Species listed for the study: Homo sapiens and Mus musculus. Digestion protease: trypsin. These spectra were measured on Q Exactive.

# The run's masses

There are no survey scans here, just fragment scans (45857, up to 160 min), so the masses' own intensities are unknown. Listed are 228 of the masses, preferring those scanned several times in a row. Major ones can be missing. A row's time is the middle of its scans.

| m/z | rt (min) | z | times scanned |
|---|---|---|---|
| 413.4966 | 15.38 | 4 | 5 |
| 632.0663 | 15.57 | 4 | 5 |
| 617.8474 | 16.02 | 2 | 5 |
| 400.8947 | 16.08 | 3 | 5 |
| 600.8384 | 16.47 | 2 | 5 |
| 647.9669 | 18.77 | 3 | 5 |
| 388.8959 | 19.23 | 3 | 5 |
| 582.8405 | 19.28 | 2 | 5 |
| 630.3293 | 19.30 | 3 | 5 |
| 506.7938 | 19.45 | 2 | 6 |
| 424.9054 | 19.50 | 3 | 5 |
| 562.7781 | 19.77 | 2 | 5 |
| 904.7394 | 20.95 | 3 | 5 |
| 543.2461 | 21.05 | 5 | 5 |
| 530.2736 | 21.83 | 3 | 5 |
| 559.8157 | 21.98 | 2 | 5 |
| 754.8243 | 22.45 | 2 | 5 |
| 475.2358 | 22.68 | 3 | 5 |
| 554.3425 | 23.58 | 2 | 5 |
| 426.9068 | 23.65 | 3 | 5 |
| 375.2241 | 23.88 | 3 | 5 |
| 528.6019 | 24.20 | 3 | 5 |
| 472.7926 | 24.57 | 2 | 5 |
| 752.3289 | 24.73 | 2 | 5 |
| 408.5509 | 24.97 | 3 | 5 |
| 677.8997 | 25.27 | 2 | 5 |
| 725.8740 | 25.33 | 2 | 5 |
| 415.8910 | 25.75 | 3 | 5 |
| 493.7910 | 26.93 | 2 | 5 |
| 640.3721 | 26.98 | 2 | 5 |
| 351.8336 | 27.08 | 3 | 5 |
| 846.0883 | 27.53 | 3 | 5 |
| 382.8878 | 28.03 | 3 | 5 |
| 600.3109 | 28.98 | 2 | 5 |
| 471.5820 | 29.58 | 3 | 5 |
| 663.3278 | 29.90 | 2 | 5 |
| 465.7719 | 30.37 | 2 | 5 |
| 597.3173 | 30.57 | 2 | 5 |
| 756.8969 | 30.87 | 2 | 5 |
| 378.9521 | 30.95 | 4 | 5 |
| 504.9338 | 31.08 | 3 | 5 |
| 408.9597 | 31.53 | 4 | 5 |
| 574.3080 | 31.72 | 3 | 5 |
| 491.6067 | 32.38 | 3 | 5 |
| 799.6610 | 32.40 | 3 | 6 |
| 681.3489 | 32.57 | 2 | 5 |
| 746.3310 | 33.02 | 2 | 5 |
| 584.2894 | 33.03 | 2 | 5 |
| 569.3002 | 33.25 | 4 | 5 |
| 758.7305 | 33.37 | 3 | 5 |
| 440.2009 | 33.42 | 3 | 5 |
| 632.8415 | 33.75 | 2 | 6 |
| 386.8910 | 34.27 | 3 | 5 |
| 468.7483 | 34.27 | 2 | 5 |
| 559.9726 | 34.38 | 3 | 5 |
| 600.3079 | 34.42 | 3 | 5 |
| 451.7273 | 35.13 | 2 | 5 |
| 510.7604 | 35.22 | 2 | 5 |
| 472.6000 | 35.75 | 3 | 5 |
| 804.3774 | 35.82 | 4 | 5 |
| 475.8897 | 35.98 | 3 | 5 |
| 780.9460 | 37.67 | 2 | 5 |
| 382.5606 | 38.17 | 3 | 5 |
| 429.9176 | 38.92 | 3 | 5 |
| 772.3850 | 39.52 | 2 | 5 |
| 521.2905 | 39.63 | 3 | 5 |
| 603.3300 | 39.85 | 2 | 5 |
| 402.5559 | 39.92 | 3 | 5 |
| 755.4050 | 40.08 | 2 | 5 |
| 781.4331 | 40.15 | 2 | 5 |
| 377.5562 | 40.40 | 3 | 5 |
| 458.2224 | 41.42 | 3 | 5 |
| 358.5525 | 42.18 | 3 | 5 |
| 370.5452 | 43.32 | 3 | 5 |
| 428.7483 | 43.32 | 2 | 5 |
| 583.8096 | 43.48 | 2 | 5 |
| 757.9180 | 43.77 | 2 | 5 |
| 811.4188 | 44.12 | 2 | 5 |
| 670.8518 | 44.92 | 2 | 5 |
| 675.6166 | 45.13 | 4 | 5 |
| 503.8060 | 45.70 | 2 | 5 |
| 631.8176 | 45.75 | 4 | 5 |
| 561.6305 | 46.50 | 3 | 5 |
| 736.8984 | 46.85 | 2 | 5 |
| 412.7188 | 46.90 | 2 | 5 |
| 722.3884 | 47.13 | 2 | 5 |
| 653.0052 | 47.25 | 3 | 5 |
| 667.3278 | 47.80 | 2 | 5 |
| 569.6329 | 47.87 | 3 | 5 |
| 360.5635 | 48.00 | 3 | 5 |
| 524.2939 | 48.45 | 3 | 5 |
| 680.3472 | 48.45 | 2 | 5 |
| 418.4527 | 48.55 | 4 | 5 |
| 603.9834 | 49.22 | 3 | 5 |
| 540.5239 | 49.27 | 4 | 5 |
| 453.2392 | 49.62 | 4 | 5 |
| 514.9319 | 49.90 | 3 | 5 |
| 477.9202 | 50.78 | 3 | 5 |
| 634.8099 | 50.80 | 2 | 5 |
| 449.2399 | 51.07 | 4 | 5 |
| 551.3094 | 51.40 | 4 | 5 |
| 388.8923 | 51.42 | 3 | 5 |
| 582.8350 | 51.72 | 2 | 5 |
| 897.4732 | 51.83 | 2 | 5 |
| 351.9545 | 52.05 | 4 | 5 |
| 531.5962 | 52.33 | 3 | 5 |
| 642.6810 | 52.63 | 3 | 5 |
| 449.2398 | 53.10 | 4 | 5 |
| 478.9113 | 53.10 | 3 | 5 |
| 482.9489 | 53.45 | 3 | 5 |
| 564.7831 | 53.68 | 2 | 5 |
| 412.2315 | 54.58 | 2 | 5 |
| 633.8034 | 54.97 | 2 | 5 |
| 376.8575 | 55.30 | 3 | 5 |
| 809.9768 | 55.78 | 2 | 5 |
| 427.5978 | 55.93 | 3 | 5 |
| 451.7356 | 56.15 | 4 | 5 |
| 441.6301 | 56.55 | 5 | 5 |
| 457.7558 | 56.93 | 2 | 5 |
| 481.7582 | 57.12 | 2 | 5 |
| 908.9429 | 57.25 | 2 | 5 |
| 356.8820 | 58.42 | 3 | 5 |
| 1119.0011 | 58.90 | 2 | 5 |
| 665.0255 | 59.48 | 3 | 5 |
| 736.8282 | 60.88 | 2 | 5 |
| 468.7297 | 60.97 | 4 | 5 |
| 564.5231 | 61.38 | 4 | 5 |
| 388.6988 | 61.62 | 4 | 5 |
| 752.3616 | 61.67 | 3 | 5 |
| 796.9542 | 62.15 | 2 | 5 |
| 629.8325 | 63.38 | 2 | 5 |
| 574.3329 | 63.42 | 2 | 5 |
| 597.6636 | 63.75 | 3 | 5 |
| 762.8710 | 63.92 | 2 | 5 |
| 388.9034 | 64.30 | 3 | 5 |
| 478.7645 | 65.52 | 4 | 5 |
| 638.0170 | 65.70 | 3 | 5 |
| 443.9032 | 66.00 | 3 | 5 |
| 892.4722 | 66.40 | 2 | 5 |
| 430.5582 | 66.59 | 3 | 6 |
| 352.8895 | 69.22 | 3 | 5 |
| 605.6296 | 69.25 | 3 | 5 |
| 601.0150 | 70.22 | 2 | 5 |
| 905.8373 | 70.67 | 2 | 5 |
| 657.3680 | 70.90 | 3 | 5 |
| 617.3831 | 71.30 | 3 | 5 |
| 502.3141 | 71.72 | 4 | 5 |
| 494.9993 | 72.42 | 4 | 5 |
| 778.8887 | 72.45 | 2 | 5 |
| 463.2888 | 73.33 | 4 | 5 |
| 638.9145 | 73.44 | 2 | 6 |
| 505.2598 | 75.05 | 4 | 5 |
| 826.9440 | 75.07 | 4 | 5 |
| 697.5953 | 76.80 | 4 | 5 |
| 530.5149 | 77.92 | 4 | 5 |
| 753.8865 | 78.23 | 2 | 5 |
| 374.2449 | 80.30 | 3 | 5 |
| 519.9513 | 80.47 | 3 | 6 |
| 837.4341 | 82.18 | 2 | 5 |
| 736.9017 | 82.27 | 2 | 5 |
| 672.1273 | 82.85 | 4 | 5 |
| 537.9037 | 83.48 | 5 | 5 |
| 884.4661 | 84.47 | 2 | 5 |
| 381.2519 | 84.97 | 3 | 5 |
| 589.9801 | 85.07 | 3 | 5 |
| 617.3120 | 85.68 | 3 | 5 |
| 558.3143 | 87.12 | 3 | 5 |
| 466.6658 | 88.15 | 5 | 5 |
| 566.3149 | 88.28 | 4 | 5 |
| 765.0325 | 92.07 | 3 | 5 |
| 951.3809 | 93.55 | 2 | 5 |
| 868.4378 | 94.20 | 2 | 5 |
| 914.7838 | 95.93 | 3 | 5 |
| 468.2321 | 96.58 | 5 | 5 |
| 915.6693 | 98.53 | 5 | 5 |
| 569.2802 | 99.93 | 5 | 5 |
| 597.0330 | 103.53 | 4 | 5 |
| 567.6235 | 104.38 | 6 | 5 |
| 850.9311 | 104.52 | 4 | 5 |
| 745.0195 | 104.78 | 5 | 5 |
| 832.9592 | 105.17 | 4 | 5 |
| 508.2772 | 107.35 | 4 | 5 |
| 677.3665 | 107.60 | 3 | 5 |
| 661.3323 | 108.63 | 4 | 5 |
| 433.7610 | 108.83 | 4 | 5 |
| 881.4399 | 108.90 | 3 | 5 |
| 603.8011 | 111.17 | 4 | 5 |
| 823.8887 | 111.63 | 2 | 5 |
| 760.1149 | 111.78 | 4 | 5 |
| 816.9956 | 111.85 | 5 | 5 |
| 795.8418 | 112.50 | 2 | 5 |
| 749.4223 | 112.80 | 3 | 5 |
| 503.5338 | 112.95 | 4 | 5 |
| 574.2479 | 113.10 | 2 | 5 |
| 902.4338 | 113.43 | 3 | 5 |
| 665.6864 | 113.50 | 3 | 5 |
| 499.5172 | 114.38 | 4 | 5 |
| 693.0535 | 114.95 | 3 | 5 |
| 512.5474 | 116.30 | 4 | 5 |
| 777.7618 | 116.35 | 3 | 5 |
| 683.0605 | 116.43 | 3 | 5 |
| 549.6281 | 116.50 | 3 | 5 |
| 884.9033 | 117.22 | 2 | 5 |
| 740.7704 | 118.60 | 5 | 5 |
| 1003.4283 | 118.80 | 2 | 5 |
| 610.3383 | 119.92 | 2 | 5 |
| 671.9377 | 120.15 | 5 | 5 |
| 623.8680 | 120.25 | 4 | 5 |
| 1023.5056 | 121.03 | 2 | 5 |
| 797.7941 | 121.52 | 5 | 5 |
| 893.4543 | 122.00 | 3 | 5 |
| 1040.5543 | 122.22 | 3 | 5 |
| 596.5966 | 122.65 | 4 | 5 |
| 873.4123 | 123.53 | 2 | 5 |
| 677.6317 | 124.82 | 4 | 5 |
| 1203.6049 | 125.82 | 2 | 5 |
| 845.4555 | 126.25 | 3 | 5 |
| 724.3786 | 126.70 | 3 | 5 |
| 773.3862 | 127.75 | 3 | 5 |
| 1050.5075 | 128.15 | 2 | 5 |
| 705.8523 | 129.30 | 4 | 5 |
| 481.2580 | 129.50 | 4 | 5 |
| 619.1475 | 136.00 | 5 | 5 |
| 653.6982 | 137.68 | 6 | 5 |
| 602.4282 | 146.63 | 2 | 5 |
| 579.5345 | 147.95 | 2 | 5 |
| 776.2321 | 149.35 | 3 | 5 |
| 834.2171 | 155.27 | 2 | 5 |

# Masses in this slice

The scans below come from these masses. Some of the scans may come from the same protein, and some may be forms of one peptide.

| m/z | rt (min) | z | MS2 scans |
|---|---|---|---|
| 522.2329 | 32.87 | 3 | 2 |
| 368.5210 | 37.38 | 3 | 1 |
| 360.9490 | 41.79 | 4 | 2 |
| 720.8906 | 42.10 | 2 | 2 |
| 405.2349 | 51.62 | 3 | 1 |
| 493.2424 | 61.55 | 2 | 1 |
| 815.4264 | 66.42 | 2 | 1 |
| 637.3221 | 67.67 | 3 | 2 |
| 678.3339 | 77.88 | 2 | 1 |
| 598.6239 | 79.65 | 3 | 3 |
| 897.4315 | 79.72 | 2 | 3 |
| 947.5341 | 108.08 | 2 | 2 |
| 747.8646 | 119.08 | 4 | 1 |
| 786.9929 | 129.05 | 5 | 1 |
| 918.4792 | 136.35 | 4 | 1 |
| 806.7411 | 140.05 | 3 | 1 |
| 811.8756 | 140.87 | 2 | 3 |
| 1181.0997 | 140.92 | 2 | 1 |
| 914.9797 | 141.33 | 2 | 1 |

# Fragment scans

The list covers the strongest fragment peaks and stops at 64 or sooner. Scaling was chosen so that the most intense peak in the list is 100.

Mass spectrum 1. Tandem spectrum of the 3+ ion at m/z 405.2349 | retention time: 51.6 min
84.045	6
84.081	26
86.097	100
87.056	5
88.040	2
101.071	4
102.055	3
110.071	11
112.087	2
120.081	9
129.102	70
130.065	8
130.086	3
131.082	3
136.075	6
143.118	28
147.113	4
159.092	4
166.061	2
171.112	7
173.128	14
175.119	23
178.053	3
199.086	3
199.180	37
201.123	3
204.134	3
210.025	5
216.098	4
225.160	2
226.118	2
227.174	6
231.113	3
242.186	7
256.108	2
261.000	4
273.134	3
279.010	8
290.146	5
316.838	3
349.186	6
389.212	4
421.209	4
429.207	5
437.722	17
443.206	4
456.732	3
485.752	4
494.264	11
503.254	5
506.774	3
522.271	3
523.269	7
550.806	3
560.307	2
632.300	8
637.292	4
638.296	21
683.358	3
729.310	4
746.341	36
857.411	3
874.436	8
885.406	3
Assignment: LILKNENVDR
Assignment confidence: 99%
What each peak is:
* 175.12 = y1
* 290.15 = y2
* 389.21 = y3
* 503.25 = y4
* 632.30 = y5
* 746.34 = y6
* 874.44 = y7
* 437.72 = y7^2+
* 494.26 = y8^2+
* 550.81 = y9^2+
* 227.17 = b2
* 729.31 = y6-NH3
* 857.41 = y7-NH3
* 429.21 = y7-NH3^2+
* 485.75 = y8-NH3^2+
* 199.18 = a2
* 242.19 = internal-LK
* 84.05 = immonium E-H2O
* 84.08 = immonium K-NH3
* 86.10 = immonium L/I
* 87.06 = immonium N
* 88.04 = immonium D
* 102.06 = immonium E
* 112.09 = immonium R-NH3

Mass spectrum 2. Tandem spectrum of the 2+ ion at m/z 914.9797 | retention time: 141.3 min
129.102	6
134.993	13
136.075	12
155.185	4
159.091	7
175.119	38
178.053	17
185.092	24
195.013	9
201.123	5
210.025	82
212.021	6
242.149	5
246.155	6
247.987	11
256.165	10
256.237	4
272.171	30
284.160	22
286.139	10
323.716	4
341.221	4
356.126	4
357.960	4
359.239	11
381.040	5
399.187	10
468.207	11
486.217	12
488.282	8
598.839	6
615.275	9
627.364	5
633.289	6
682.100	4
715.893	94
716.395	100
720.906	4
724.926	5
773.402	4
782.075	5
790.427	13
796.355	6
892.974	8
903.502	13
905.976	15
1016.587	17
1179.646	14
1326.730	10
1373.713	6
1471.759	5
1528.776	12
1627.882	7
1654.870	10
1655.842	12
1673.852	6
Assignment: [+42.0106]-AAVDSFYLLYREIAR
Assignment confidence: 99%
What each peak is:
* 175.12 = y1
* 246.16 = y2
* 359.24 = y3
* 488.28 = y4
* 598.84 = y9^2+
* 715.89 = y11^2+
* 773.40 = y12^2+
* 185.09 = b2
* 284.16 = b3
* 399.19 = b4
* 486.22 = b5
* 633.29 = b6
* 796.36 = b7
* 1654.87 = b14
* 627.36 = y5-NH3
* 790.43 = y6-NH3
* 903.50 = y7-NH3
* 1016.59 = y8-NH3
* 1179.65 = y9-NH3
* 1326.73 = y10-NH3
* 1528.78 = y12-NH3
* 468.21 = b5-H2O
* 615.28 = b6-H2O
* 256.17 = a3
* 905.98 = prec-H2O^2+
* 286.14 = internal-AVD
* 136.08 = immonium Y
* 716.40 = y11^2+ 13C

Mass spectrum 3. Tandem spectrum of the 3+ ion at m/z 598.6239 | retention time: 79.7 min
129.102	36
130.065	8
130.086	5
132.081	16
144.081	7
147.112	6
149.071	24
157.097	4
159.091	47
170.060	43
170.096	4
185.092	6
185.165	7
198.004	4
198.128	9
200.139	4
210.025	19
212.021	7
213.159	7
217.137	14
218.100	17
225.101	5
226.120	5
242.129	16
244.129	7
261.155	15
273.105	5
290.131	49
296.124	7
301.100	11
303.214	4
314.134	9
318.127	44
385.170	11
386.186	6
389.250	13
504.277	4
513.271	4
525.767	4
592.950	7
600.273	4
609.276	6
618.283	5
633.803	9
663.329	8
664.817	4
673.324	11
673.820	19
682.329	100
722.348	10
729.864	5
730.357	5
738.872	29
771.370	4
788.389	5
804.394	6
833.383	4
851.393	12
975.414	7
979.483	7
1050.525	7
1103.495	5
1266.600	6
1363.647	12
Assignment: WMIPSEAKESMDKNK
Assignment confidence: 99%
What each peak is:
* 147.11 = y1
* 261.16 = y2
* 389.25 = y3
* 504.28 = y4
* 722.35 = y6
* 851.39 = y7
* 979.48 = y8
* 1050.53 = y9
* 525.77 = y9^2+
* 1266.60 = y11
* 633.80 = y11^2+
* 1363.65 = y12
* 682.33 = y12^2+
* 738.87 = y13^2+
* 804.39 = y14^2+
* 318.13 = b2
* 129.10 = y1-H2O
* 130.09 = y1-NH3
* 244.13 = y2-NH3
* 833.38 = y7-H2O
* 673.32 = y12-H2O^2+
* 673.82 = y12-NH3^2+
* 729.86 = y13-H2O^2+
* 730.36 = y13-NH3^2+
* 290.13 = a2
* 592.95 = prec-NH3^3+
* 157.10 = internal-PS-CO
* 185.09 = internal-PS
* 200.14 = internal-AK
* 296.12 = internal-PSE-H2O
* 314.13 = internal-PSE
* 385.17 = internal-PSEA
* 159.09 = immonium W

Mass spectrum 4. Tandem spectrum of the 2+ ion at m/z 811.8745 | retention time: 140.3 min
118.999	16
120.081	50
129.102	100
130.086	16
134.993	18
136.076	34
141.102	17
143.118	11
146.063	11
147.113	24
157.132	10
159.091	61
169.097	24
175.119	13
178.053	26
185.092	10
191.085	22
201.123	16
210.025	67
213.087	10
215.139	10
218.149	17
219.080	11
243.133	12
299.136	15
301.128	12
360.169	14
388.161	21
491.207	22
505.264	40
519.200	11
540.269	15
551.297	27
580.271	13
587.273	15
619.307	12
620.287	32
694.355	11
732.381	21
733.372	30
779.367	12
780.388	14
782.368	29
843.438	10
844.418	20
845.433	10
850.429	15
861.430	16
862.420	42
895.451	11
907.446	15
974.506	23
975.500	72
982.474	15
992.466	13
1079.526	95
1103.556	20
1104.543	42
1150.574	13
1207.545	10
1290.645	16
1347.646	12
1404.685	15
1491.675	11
Assignment: no reliable match

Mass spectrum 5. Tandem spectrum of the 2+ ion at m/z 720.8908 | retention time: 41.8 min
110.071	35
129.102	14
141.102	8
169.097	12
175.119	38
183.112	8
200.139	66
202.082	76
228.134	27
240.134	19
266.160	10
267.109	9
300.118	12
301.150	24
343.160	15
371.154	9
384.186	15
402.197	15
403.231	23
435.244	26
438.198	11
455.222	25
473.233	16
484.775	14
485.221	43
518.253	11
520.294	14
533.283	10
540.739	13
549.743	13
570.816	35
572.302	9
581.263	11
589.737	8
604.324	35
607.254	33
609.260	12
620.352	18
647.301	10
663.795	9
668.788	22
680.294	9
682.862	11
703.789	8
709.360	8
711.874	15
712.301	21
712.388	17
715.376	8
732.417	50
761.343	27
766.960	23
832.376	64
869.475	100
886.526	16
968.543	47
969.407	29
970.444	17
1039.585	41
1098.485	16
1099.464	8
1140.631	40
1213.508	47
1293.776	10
Assignment: SNVTAVHKANIMR
Assignment confidence: 99%
What each peak is:
* 175.12 = y1
* 533.28 = y4
* 604.32 = y5
* 732.42 = y6
* 869.48 = y7
* 435.24 = y7^2+
* 968.54 = y8
* 484.78 = y8^2+
* 1039.59 = y9
* 520.29 = y9^2+
* 1140.63 = y10
* 570.82 = y10^2+
* 620.35 = y11^2+
* 202.08 = b2
* 301.15 = b3
* 402.20 = b4
* 473.23 = b5
* 572.30 = b6
* 709.36 = b7
* 384.19 = b4-H2O
* 455.22 = b5-H2O
* 200.14 = internal-KA
* 266.16 = internal-HK
* 110.07 = immonium H
Another precursor seems to contribute: NIDEHANEDVER, charge 2, m/z 720.82; its peaks: b2 228.13, b3 343.16, y3 403.23, y4 518.25, b5 609.26, y5 647.30, b6 680.29, y6 761.34, y7 832.38, y9 1098.49, y10 1213.51

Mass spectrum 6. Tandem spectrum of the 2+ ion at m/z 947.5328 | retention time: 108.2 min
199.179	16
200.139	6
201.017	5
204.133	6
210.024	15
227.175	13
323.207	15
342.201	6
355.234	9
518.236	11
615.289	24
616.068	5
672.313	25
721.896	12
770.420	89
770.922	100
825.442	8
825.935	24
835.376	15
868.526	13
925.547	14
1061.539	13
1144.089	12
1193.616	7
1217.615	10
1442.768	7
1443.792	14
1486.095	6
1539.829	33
Assignment: LLQPPKGVLLYGPPGC[+57.0215]GK
Assignment confidence: 99%
What each peak is:
* 204.13 = y2
* 518.24 = y5
* 615.29 = y6
* 672.31 = y7
* 835.38 = y8
* 1061.54 = y10
* 1217.62 = y12
* 1442.77 = y14
* 721.90 = y14^2+
* 1539.83 = y15
* 770.42 = y15^2+
* 227.18 = b2
* 355.23 = b3
* 825.94 = y16-NH3^2+
* 199.18 = a2
* 323.21 = internal-PPK
* 770.92 = y15^2+ 13C

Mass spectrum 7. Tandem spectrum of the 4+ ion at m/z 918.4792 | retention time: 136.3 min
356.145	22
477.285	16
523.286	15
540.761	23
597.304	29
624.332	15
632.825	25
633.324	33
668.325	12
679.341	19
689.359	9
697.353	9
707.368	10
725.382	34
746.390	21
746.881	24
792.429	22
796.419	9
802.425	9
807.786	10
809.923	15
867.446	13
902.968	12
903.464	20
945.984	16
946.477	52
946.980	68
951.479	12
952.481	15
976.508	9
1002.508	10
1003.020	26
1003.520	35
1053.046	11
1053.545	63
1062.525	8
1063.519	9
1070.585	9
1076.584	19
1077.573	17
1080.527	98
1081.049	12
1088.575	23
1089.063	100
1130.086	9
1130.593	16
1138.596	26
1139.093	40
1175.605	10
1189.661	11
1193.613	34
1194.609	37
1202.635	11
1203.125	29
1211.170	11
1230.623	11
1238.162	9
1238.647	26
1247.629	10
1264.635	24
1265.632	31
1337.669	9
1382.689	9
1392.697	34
Assignment: QSKPVTTPEEIAQVATISAN[+0.9840]GDKDIGNIISDAMKK
Assignment confidence: 40%
Next best: QSKPVTTPEEIAQVATISANGDKDIGNIISDAMKK isolated at M+1 (25%); Q[+0.9840]SKPVTTPEEIAQVATISANGDKDIGNIISDAMKK (20%)
What each peak is for the leading candidate:
* 477.29 = y4
* 679.34 = y6
* 792.43 = y7
* 1076.58 = y10
* 1189.66 = y11
* 1077.57 = y31^3+
* 976.51 = b19^2+
* 1062.53 = b21^2+
* 1175.61 = b34^3+
* 523.29 = b5-NH3
* 624.33 = b6-NH3
* 725.38 = b7-NH3
* 951.48 = b9-NH3
* 1080.53 = b10-NH3
* 540.76 = b10-NH3^2+
* 1193.61 = b11-NH3
* 597.30 = b11-NH3^2+
* 1264.64 = b12-NH3
* 632.83 = b12-NH3^2+
* 1392.70 = b13-NH3
* 746.39 = b14-NH3^2+
* 1053.55 = b21-H2O^2+
* 356.15 = internal-PEE
* 668.33 = internal-PEEIAQ
* 633.32 = b12-NH3^2+ 13C
* 952.48 = b9-NH3 13C
* 1194.61 = b11-NH3 13C
* 1265.63 = b12-NH3 13C

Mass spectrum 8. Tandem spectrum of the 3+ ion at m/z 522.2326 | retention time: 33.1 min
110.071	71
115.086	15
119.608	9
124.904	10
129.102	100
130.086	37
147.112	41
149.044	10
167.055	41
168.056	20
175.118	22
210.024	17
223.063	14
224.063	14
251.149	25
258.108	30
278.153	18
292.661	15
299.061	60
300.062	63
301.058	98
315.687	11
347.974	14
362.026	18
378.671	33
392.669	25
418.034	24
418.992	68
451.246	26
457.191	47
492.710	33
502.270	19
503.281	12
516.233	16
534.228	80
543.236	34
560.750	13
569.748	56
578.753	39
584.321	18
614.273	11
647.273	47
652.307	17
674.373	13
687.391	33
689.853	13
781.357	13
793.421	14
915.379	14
Assignment: NRSSSDHEATAMMK
Assignment confidence: 99%
What each peak is:
* 147.11 = y1
* 278.15 = y2
* 781.36 = y7
* 647.27 = b6
* 392.67 = b7^2+
* 457.19 = b8^2+
* 492.71 = b9^2+
* 543.24 = b10^2+
* 578.75 = b11^2+
* 129.10 = y1-H2O
* 130.09 = y1-NH3
* 534.23 = b10-H2O^2+
* 569.75 = b11-H2O^2+
* 516.23 = prec-H2O^3+
* 110.07 = immonium H

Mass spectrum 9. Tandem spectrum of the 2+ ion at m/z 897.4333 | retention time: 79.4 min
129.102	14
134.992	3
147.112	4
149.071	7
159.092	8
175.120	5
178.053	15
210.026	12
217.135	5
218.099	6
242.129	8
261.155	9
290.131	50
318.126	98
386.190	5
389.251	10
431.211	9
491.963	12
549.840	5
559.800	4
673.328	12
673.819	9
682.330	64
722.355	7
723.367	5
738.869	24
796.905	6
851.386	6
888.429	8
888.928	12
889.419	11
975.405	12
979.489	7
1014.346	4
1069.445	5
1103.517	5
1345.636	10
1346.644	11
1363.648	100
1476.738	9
The same neutral mass as scan 3, in a different charge state and at about the same time. The peaks in common include that scan's y2, y3, y6, y7, y8, y12, y12^2+ and y13^2+.
Assignment: WMIPSEAKESMDKNK
Assignment confidence: 99%
What each peak is:
* 147.11 = y1
* 261.16 = y2
* 389.25 = y3
* 722.36 = y6
* 851.39 = y7
* 979.49 = y8
* 1363.65 = y12
* 682.33 = y12^2+
* 1476.74 = y13
* 738.87 = y13^2+
* 318.13 = b2
* 431.21 = b3
* 129.10 = y1-H2O
* 1345.64 = y12-H2O
* 673.33 = y12-H2O^2+
* 673.82 = y12-NH3^2+
* 290.13 = a2
* 888.43 = prec-H2O^2+
* 888.93 = prec-NH3^2+
* 159.09 = immonium W
* 1346.64 = y12-H2O 13C

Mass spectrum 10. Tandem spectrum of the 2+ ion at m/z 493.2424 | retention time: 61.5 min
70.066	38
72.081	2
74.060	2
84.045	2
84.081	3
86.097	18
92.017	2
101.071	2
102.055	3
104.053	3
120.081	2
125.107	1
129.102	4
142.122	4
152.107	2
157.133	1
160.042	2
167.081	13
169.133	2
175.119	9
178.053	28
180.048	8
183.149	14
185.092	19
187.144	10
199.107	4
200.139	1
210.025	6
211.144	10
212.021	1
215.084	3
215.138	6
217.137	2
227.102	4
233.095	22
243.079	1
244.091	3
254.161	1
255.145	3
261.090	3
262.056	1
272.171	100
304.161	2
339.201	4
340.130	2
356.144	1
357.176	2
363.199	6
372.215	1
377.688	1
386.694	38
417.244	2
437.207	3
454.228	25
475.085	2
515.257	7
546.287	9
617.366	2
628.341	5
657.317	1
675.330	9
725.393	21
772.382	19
Assignment: EMPLQDPR
Assignment confidence: 99%
What each peak is:
* 175.12 = y1
* 272.17 = y2
* 515.26 = y4
* 628.34 = y5
* 725.39 = y6
* 363.20 = y6^2+
* 261.09 = b2
* 254.16 = y2-H2O
* 255.15 = y2-NH3
* 243.08 = b2-H2O
* 340.13 = b3-H2O
* 102.06 = a1
* 233.10 = a2
* 183.15 = internal-PL-CO
* 211.14 = internal-PL
* 244.09 = internal-QD
* 339.20 = internal-PLQ
* 357.18 = internal-LQD
* 454.23 = internal-PLQD
* 70.07 = immonium P
* 84.05 = immonium E-H2O
* 86.10 = immonium L/I
* 101.07 = immonium Q
* 104.05 = immonium M
Another precursor seems to contribute: LTPEELER, charge 2, m/z 493.76; its peaks: b2 215.14, y2 304.16, y3 417.24, y4 546.29, y5 675.33, y6 772.38

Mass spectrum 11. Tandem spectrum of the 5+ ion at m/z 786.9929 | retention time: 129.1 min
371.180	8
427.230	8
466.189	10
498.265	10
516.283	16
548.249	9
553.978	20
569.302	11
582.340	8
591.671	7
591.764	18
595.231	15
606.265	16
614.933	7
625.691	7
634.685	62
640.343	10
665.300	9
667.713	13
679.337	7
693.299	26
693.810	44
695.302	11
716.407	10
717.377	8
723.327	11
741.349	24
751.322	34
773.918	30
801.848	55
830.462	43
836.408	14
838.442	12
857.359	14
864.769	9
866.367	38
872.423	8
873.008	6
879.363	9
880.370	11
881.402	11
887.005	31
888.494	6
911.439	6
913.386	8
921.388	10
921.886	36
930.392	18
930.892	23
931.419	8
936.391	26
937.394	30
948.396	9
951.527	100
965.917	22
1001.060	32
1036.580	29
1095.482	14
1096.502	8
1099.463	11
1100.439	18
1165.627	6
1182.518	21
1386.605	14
Assignment: LILKNENVDRHVDLLEVAQETDGFSGSDLKEMC[+57.0215]R
Assignment confidence: 99%
What each peak is:
* 466.19 = y3
* 595.23 = y4
* 723.33 = y5
* 836.41 = y6
* 1095.48 = y9
* 548.25 = y9^2+
* 1182.52 = y10
* 591.76 = y10^2+
* 665.30 = y11^2+
* 1386.61 = y12
* 693.81 = y12^2+
* 751.32 = y13^2+
* 801.85 = y14^2+
* 866.37 = y15^2+
* 930.39 = y16^2+
* 965.92 = y17^2+
* 716.41 = b12^2+
* 773.92 = b13^2+
* 516.28 = b13^3+
* 830.46 = b14^2+
* 553.98 = b14^3+
* 887.01 = b15^2+
* 591.67 = b15^3+
* 951.53 = b16^2+
* 634.69 = b16^3+
* 1001.06 = b17^2+
* 667.71 = b17^3+
* 1036.58 = b18^2+
* 857.36 = y15-H2O^2+
* 921.39 = y16-H2O^2+
* 921.89 = y16-NH3^2+
* 930.89 = y16^2+ 13C
Another precursor seems to contribute: LTESPC[+57.0215]ALVASQYGWSGNMER, charge 3, m/z 786.03; its peaks: y5 606.27, y6 693.30, b8 872.42, y9 1099.46

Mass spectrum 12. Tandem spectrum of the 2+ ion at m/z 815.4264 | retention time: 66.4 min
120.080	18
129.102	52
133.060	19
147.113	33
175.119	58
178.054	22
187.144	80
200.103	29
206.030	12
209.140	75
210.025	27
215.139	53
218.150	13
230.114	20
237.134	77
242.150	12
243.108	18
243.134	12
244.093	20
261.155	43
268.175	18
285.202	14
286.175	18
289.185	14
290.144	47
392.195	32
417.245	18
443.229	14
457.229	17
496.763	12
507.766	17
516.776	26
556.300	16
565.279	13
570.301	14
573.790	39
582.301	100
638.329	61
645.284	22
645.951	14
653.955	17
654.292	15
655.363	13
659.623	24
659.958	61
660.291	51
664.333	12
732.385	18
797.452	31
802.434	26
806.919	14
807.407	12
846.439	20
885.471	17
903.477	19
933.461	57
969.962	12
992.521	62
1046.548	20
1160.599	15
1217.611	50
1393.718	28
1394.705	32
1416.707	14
Assignment: HVGKTDPGTVFVMNK
Assignment confidence: 99%
What each peak is:
* 147.11 = y1
* 261.16 = y2
* 392.20 = y3
* 1393.72 = y13
* 237.13 = b2
* 638.33 = b6
* 992.52 = b10
* 496.76 = b10^2+
* 570.30 = b11^2+
* 129.10 = y1-H2O
* 209.14 = a2
* 806.92 = prec-NH3^2+
* 120.08 = immonium F
Another precursor seems to contribute: TIAQGNLSNTDVQAAK, charge 2, m/z 815.92; its peaks: b2 215.14, y2 218.15, b3 286.18, y3 289.19, y4 417.25, y7 732.39, y8 846.44, y9 933.46, y10 1046.55, y11 1160.60, y12 1217.61, y14 1416.71

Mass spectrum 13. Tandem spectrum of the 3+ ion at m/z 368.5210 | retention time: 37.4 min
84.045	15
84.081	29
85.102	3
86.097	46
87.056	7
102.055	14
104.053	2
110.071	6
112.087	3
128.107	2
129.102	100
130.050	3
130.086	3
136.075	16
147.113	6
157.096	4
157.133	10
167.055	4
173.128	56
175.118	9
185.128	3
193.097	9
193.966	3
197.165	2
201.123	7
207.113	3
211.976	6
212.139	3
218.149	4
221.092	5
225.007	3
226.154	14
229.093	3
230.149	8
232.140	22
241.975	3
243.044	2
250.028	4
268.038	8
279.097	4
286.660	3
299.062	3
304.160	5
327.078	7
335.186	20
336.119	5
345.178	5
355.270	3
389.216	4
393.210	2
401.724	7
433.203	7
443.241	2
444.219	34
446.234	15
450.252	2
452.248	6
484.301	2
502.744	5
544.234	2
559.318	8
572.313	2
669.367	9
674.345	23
Assignment: VGYDPKPDGR
Assignment confidence: 99%
What each peak is:
* 175.12 = y1
* 232.14 = y2
* 444.22 = y4
* 572.31 = y5
* 286.66 = y5^2+
* 669.37 = y6
* 335.19 = y6^2+
* 502.74 = y9^2+
* 157.10 = b2
* 129.10 = a2
* 336.12 = internal-GYD
* 84.08 = immonium K-NH3
* 112.09 = immonium R-NH3
* 136.08 = immonium Y
Another precursor seems to contribute: SLTKDLGGNAK, charge 3, m/z 368.54; its peaks: y1 147.11, b2 201.12, y2 218.15, y4 389.22, y5 446.23, y6 559.32, y7 674.35

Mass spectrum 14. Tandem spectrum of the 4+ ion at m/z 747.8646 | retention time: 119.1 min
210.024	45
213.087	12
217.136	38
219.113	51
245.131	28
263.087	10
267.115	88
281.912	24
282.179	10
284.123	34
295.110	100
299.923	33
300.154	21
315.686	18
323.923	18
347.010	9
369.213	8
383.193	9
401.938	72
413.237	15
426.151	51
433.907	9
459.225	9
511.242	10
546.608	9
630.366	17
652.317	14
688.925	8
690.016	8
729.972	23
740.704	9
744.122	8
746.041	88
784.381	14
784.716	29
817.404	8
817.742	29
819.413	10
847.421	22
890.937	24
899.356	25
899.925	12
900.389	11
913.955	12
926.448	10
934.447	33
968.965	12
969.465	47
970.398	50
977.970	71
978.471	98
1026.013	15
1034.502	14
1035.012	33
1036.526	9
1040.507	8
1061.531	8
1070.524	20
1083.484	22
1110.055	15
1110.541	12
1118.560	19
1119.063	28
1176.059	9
Assignment: YMMIVDPAISSSGPAGSYRPYDEGLRR
Assignment confidence: 90%
What each peak is:
* 630.37 = y5
* 315.69 = y5^2+
* 847.42 = y15^2+
* 890.94 = y16^2+
* 934.45 = y17^2+
* 977.97 = y18^2+
* 652.32 = y18^3+
* 690.02 = y19^3+
* 1118.56 = y21^2+
* 746.04 = y21^3+
* 1176.06 = y22^2+
* 784.38 = y22^3+
* 817.40 = y23^3+
* 295.11 = b2
* 426.15 = b3
* 1034.50 = b9
* 968.97 = y18-H2O^2+
* 969.47 = y18-NH3^2+
* 267.12 = a2
* 213.09 = internal-DP
* 217.14 = internal-MI-CO
* 245.13 = internal-MI
* 263.09 = internal-MM
* 282.18 = internal-PAI
* 284.12 = internal-DPA
* 300.15 = internal-EGL
* 369.21 = internal-PAIS
* 383.19 = internal-VDPA
* 459.23 = internal-MIVD
* 784.72 = y22^3+ 13C
* 978.47 = y18^2+ 13C
* 1119.06 = y21^2+ 13C

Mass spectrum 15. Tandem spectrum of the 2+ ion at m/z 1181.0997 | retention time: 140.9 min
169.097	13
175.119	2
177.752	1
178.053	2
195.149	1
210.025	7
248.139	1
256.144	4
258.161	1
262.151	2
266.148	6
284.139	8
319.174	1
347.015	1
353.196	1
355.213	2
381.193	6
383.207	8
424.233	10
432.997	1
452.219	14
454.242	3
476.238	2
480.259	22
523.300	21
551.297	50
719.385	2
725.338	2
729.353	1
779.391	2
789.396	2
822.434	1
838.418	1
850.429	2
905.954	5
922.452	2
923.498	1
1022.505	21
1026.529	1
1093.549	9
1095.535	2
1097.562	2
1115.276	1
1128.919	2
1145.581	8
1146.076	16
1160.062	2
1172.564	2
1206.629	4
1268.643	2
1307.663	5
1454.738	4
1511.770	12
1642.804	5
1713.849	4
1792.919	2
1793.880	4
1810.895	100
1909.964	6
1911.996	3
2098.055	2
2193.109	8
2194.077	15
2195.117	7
Assignment: APPWVPAMGFTLAPSLGCFVGSR
Assignment confidence: 99%
What each peak is:
* 175.12 = y1
* 262.15 = y2
* 319.17 = y3
* 725.34 = y7
* 838.42 = y8
* 1022.51 = y10
* 1093.55 = y11
* 1206.63 = y12
* 1307.66 = y13
* 1454.74 = y14
* 1511.77 = y15
* 1642.80 = y16
* 1713.85 = y17
* 1810.90 = y18
* 905.95 = y18^2+
* 1909.96 = y19
* 2193.11 = y21
* 1145.58 = y22^2+
* 169.10 = b2
* 266.15 = b3
* 551.30 = b5
* 719.39 = b7
* 850.43 = b8
* 1268.64 = b12
* 1793.88 = y18-NH3
* 248.14 = b3-H2O
* 523.30 = a5
* 822.43 = a8
* 1172.56 = prec-NH3^2+
* 256.14 = internal-PW-CO
* 284.14 = internal-PW
* 381.19 = internal-PPW
* 383.21 = internal-PWV
* 454.24 = internal-WVPA
* 480.26 = internal-PPWV
* 1146.08 = y22^2+ 13C

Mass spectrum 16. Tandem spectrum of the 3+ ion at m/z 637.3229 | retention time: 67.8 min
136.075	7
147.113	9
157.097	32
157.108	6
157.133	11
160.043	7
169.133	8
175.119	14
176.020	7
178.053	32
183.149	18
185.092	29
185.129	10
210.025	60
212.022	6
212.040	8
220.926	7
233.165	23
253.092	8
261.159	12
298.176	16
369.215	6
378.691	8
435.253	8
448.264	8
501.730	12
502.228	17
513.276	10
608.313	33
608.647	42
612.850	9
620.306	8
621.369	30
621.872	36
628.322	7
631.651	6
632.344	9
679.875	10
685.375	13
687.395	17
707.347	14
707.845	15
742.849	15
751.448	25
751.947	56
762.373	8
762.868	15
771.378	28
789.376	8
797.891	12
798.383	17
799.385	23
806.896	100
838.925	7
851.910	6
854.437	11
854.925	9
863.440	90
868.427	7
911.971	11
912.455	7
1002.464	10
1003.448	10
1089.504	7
Assignment: SPLAQMEEERREHVAK
Assignment confidence: 99%
What each peak is:
* 147.11 = y1
* 448.26 = y7^2+
* 707.35 = y11^2+
* 771.38 = y12^2+
* 806.90 = y13^2+
* 863.44 = y14^2+
* 911.97 = y15^2+
* 608.31 = y15^3+
* 185.09 = b2
* 298.18 = b3
* 369.22 = b4
* 762.37 = y12-H2O^2+
* 762.87 = y12-NH3^2+
* 797.89 = y13-H2O^2+
* 798.38 = y13-NH3^2+
* 854.44 = y14-H2O^2+
* 854.93 = y14-NH3^2+
* 157.10 = a2
* 631.65 = prec-NH3^3+
* 608.65 = y15^3+ 13C
* 707.85 = y11^2+ 13C

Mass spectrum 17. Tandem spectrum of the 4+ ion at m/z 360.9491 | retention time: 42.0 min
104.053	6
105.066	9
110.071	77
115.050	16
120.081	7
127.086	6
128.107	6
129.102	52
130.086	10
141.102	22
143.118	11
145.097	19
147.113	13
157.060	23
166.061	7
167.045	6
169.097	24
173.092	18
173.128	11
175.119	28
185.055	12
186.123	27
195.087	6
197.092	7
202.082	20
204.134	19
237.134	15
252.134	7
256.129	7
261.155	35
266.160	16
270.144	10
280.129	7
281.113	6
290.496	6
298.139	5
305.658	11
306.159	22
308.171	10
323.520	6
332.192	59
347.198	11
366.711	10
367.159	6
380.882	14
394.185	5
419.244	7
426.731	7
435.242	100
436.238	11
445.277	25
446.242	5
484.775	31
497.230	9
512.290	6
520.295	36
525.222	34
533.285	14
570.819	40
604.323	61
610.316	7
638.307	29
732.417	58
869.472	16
The same neutral mass as scan 5, in a different charge state and at about the same time. The peaks in common include scan 5's y4, y5, y6, y7, y7^2+, y8^2+, y9^2+ and y10^2+.
Assignment: SNVTAVHKANIMR
Assignment confidence: 99%
What each peak is:
* 175.12 = y1
* 306.16 = y2
* 419.24 = y3
* 533.29 = y4
* 604.32 = y5
* 732.42 = y6
* 366.71 = y6^2+
* 869.47 = y7
* 435.24 = y7^2+
* 290.50 = y7^3+
* 484.78 = y8^2+
* 323.52 = y8^3+
* 520.30 = y9^2+
* 347.20 = y9^3+
* 570.82 = y10^2+
* 380.88 = y10^3+
* 202.08 = b2
* 426.73 = y7-NH3^2+
* 185.06 = b2-NH3
* 446.24 = b9-NH3^2+
* 145.10 = internal-TA-CO
* 173.09 = internal-TA
* 237.13 = internal-VH
* 266.16 = internal-HK
* 308.17 = internal-AVH
* 104.05 = immonium M
* 110.07 = immonium H
Another precursor seems to contribute: MGHAGAIIAGGK, charge 3, m/z 361.53; its peaks: y1 147.11, y2 204.13, y3 261.16, y4 332.19, y5 445.28, b6 525.22, b7 638.31

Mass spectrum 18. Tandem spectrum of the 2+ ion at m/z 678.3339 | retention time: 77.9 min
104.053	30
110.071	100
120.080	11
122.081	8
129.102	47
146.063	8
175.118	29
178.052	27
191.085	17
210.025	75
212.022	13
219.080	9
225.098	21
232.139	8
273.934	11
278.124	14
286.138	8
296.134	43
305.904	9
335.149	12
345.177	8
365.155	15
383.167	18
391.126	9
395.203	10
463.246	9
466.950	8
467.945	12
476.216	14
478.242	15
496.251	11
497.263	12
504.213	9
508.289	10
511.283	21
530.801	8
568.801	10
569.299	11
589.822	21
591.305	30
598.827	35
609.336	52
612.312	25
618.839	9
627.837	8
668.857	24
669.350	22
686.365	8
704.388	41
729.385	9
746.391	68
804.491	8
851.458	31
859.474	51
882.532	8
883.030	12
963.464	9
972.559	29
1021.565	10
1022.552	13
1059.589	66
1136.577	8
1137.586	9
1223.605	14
Assignment: MSDGLFLQKC[+57.0215]R isolated at M+1
Assignment confidence: 99%
What each peak is:
* 175.12 = y1
* 335.15 = y2
* 463.25 = y3
* 591.31 = y4
* 704.39 = y5
* 851.46 = y6
* 1021.57 = y8
* 511.28 = y8^2+
* 1136.58 = y9
* 568.80 = y9^2+
* 1223.61 = y10
* 612.31 = y10^2+
* 219.08 = b2
* 391.13 = b4
* 504.21 = b5
* 191.09 = a2
* 476.22 = a5
* 286.14 = internal-DGL
* 104.05 = immonium M
* 120.08 = immonium F
* 569.30 = y9^2+ 13C
* 1137.59 = y9 13C

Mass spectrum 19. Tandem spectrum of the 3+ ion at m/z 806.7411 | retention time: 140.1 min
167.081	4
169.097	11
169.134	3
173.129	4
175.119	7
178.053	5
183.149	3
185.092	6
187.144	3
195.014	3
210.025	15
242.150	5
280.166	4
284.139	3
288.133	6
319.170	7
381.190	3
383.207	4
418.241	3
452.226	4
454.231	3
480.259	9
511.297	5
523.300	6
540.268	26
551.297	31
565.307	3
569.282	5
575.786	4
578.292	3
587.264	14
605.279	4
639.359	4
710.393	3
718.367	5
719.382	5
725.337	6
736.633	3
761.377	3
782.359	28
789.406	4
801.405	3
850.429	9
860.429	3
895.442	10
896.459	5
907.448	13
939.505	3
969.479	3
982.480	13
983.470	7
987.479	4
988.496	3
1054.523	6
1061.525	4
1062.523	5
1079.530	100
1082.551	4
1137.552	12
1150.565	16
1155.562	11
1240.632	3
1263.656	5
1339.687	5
Relative to scan 15, this peptide measures about 57.02 Da heavier. Recurring here: scan 15's b2, b5, b7, b8, y1 and y3. Moved by the same mass: that scan's y7 to 782.36, y8 to 895.44, y10 to 1079.53, y11 to 1150.57, y12 to 1263.66.
Assignment: APPWVPAMGFTLAPSLGC[+57.0215]FVGSR
Assignment confidence: 99%
What each peak is:
* 175.12 = y1
* 319.17 = y3
* 418.24 = y4
* 565.31 = y5
* 725.34 = y6
* 782.36 = y7
* 895.44 = y8
* 982.48 = y9
* 1079.53 = y10
* 540.27 = y10^2+
* 1150.57 = y11
* 575.79 = y11^2+
* 1263.66 = y12
* 169.10 = b2
* 452.23 = b4
* 551.30 = b5
* 719.38 = b7
* 850.43 = b8
* 907.45 = b9
* 1054.52 = b10
* 1155.56 = b11
* 1339.69 = b13
* 1061.53 = y10-H2O
* 1137.55 = b11-H2O
* 523.30 = a5
* 167.08 = internal-PS-H2O
* 185.09 = internal-PS
* 284.14 = internal-PW
* 381.19 = internal-PPW
* 383.21 = internal-PWV
* 480.26 = internal-PPWV
* 1062.52 = y10-H2O 13C

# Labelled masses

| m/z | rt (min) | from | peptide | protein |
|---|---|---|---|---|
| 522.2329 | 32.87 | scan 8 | NRSSSDHEATAMMK | ATAD1 |
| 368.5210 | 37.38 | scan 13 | VGYDPKPDGR | SLC25A19 |
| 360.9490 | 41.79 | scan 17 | SNVTAVHKANIMR | IDH3A |
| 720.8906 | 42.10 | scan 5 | SNVTAVHKANIMR | IDH3A |
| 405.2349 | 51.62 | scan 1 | LILKNENVDR | ATAD1 |
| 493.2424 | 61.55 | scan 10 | EMPLQDPR | UQCC3 |
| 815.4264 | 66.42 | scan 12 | HVGKTDPGTVFVMNK | MRPL39 |
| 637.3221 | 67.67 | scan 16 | SPLAQMEEERREHVAK | SEPTIN7 |
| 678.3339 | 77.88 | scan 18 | MSDGLFLQKC[+57.0215]R isolated at M+1 | IDH3A |
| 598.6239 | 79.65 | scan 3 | WMIPSEAKESMDKNK | IDH3A |
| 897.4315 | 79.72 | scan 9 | WMIPSEAKESMDKNK | IDH3A |
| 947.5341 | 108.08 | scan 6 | LLQPPKGVLLYGPPGC[+57.0215]GK | ATAD1 |
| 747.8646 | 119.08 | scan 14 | YMMIVDPAISSSGPAGSYRPYDEGLRR | GAA |
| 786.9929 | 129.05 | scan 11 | LILKNENVDRHVDLLEVAQETDGFSGSDLKEMC[+57.0215]R | ATAD1 |
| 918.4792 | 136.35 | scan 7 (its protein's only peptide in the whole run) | QSKPVTTPEEIAQVATISAN[+0.9840]GDKDIGNIISDAMKK (modification uncertain) | Hspd1 (rests on one peptide) |
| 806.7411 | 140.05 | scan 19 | APPWVPAMGFTLAPSLGC[+57.0215]FVGSR | TSPO |
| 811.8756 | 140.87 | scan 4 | unassigned | - |
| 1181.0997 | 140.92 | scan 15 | APPWVPAMGFTLAPSLGCFVGSR | TSPO |
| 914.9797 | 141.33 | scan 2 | [+42.0106]-AAVDSFYLLYREIAR | HSDL1 |

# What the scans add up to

- Scans 1, 6, 8 and 11: 4 peptides of Outer mitochondrial transmembrane helix translocase (ATAD1, Q8NBU5). These scans cover residues 122-139, 200-213 and 271-304 of its 361 residues.
- Scans 3, 5, 9, 17 and 18: 3 peptides of Isocitrate dehydrogenase [NAD] subunit alpha, mitochondrial (IDH3A, P50213). These scans cover residues 78-92 and 193-216 of its 366 residues.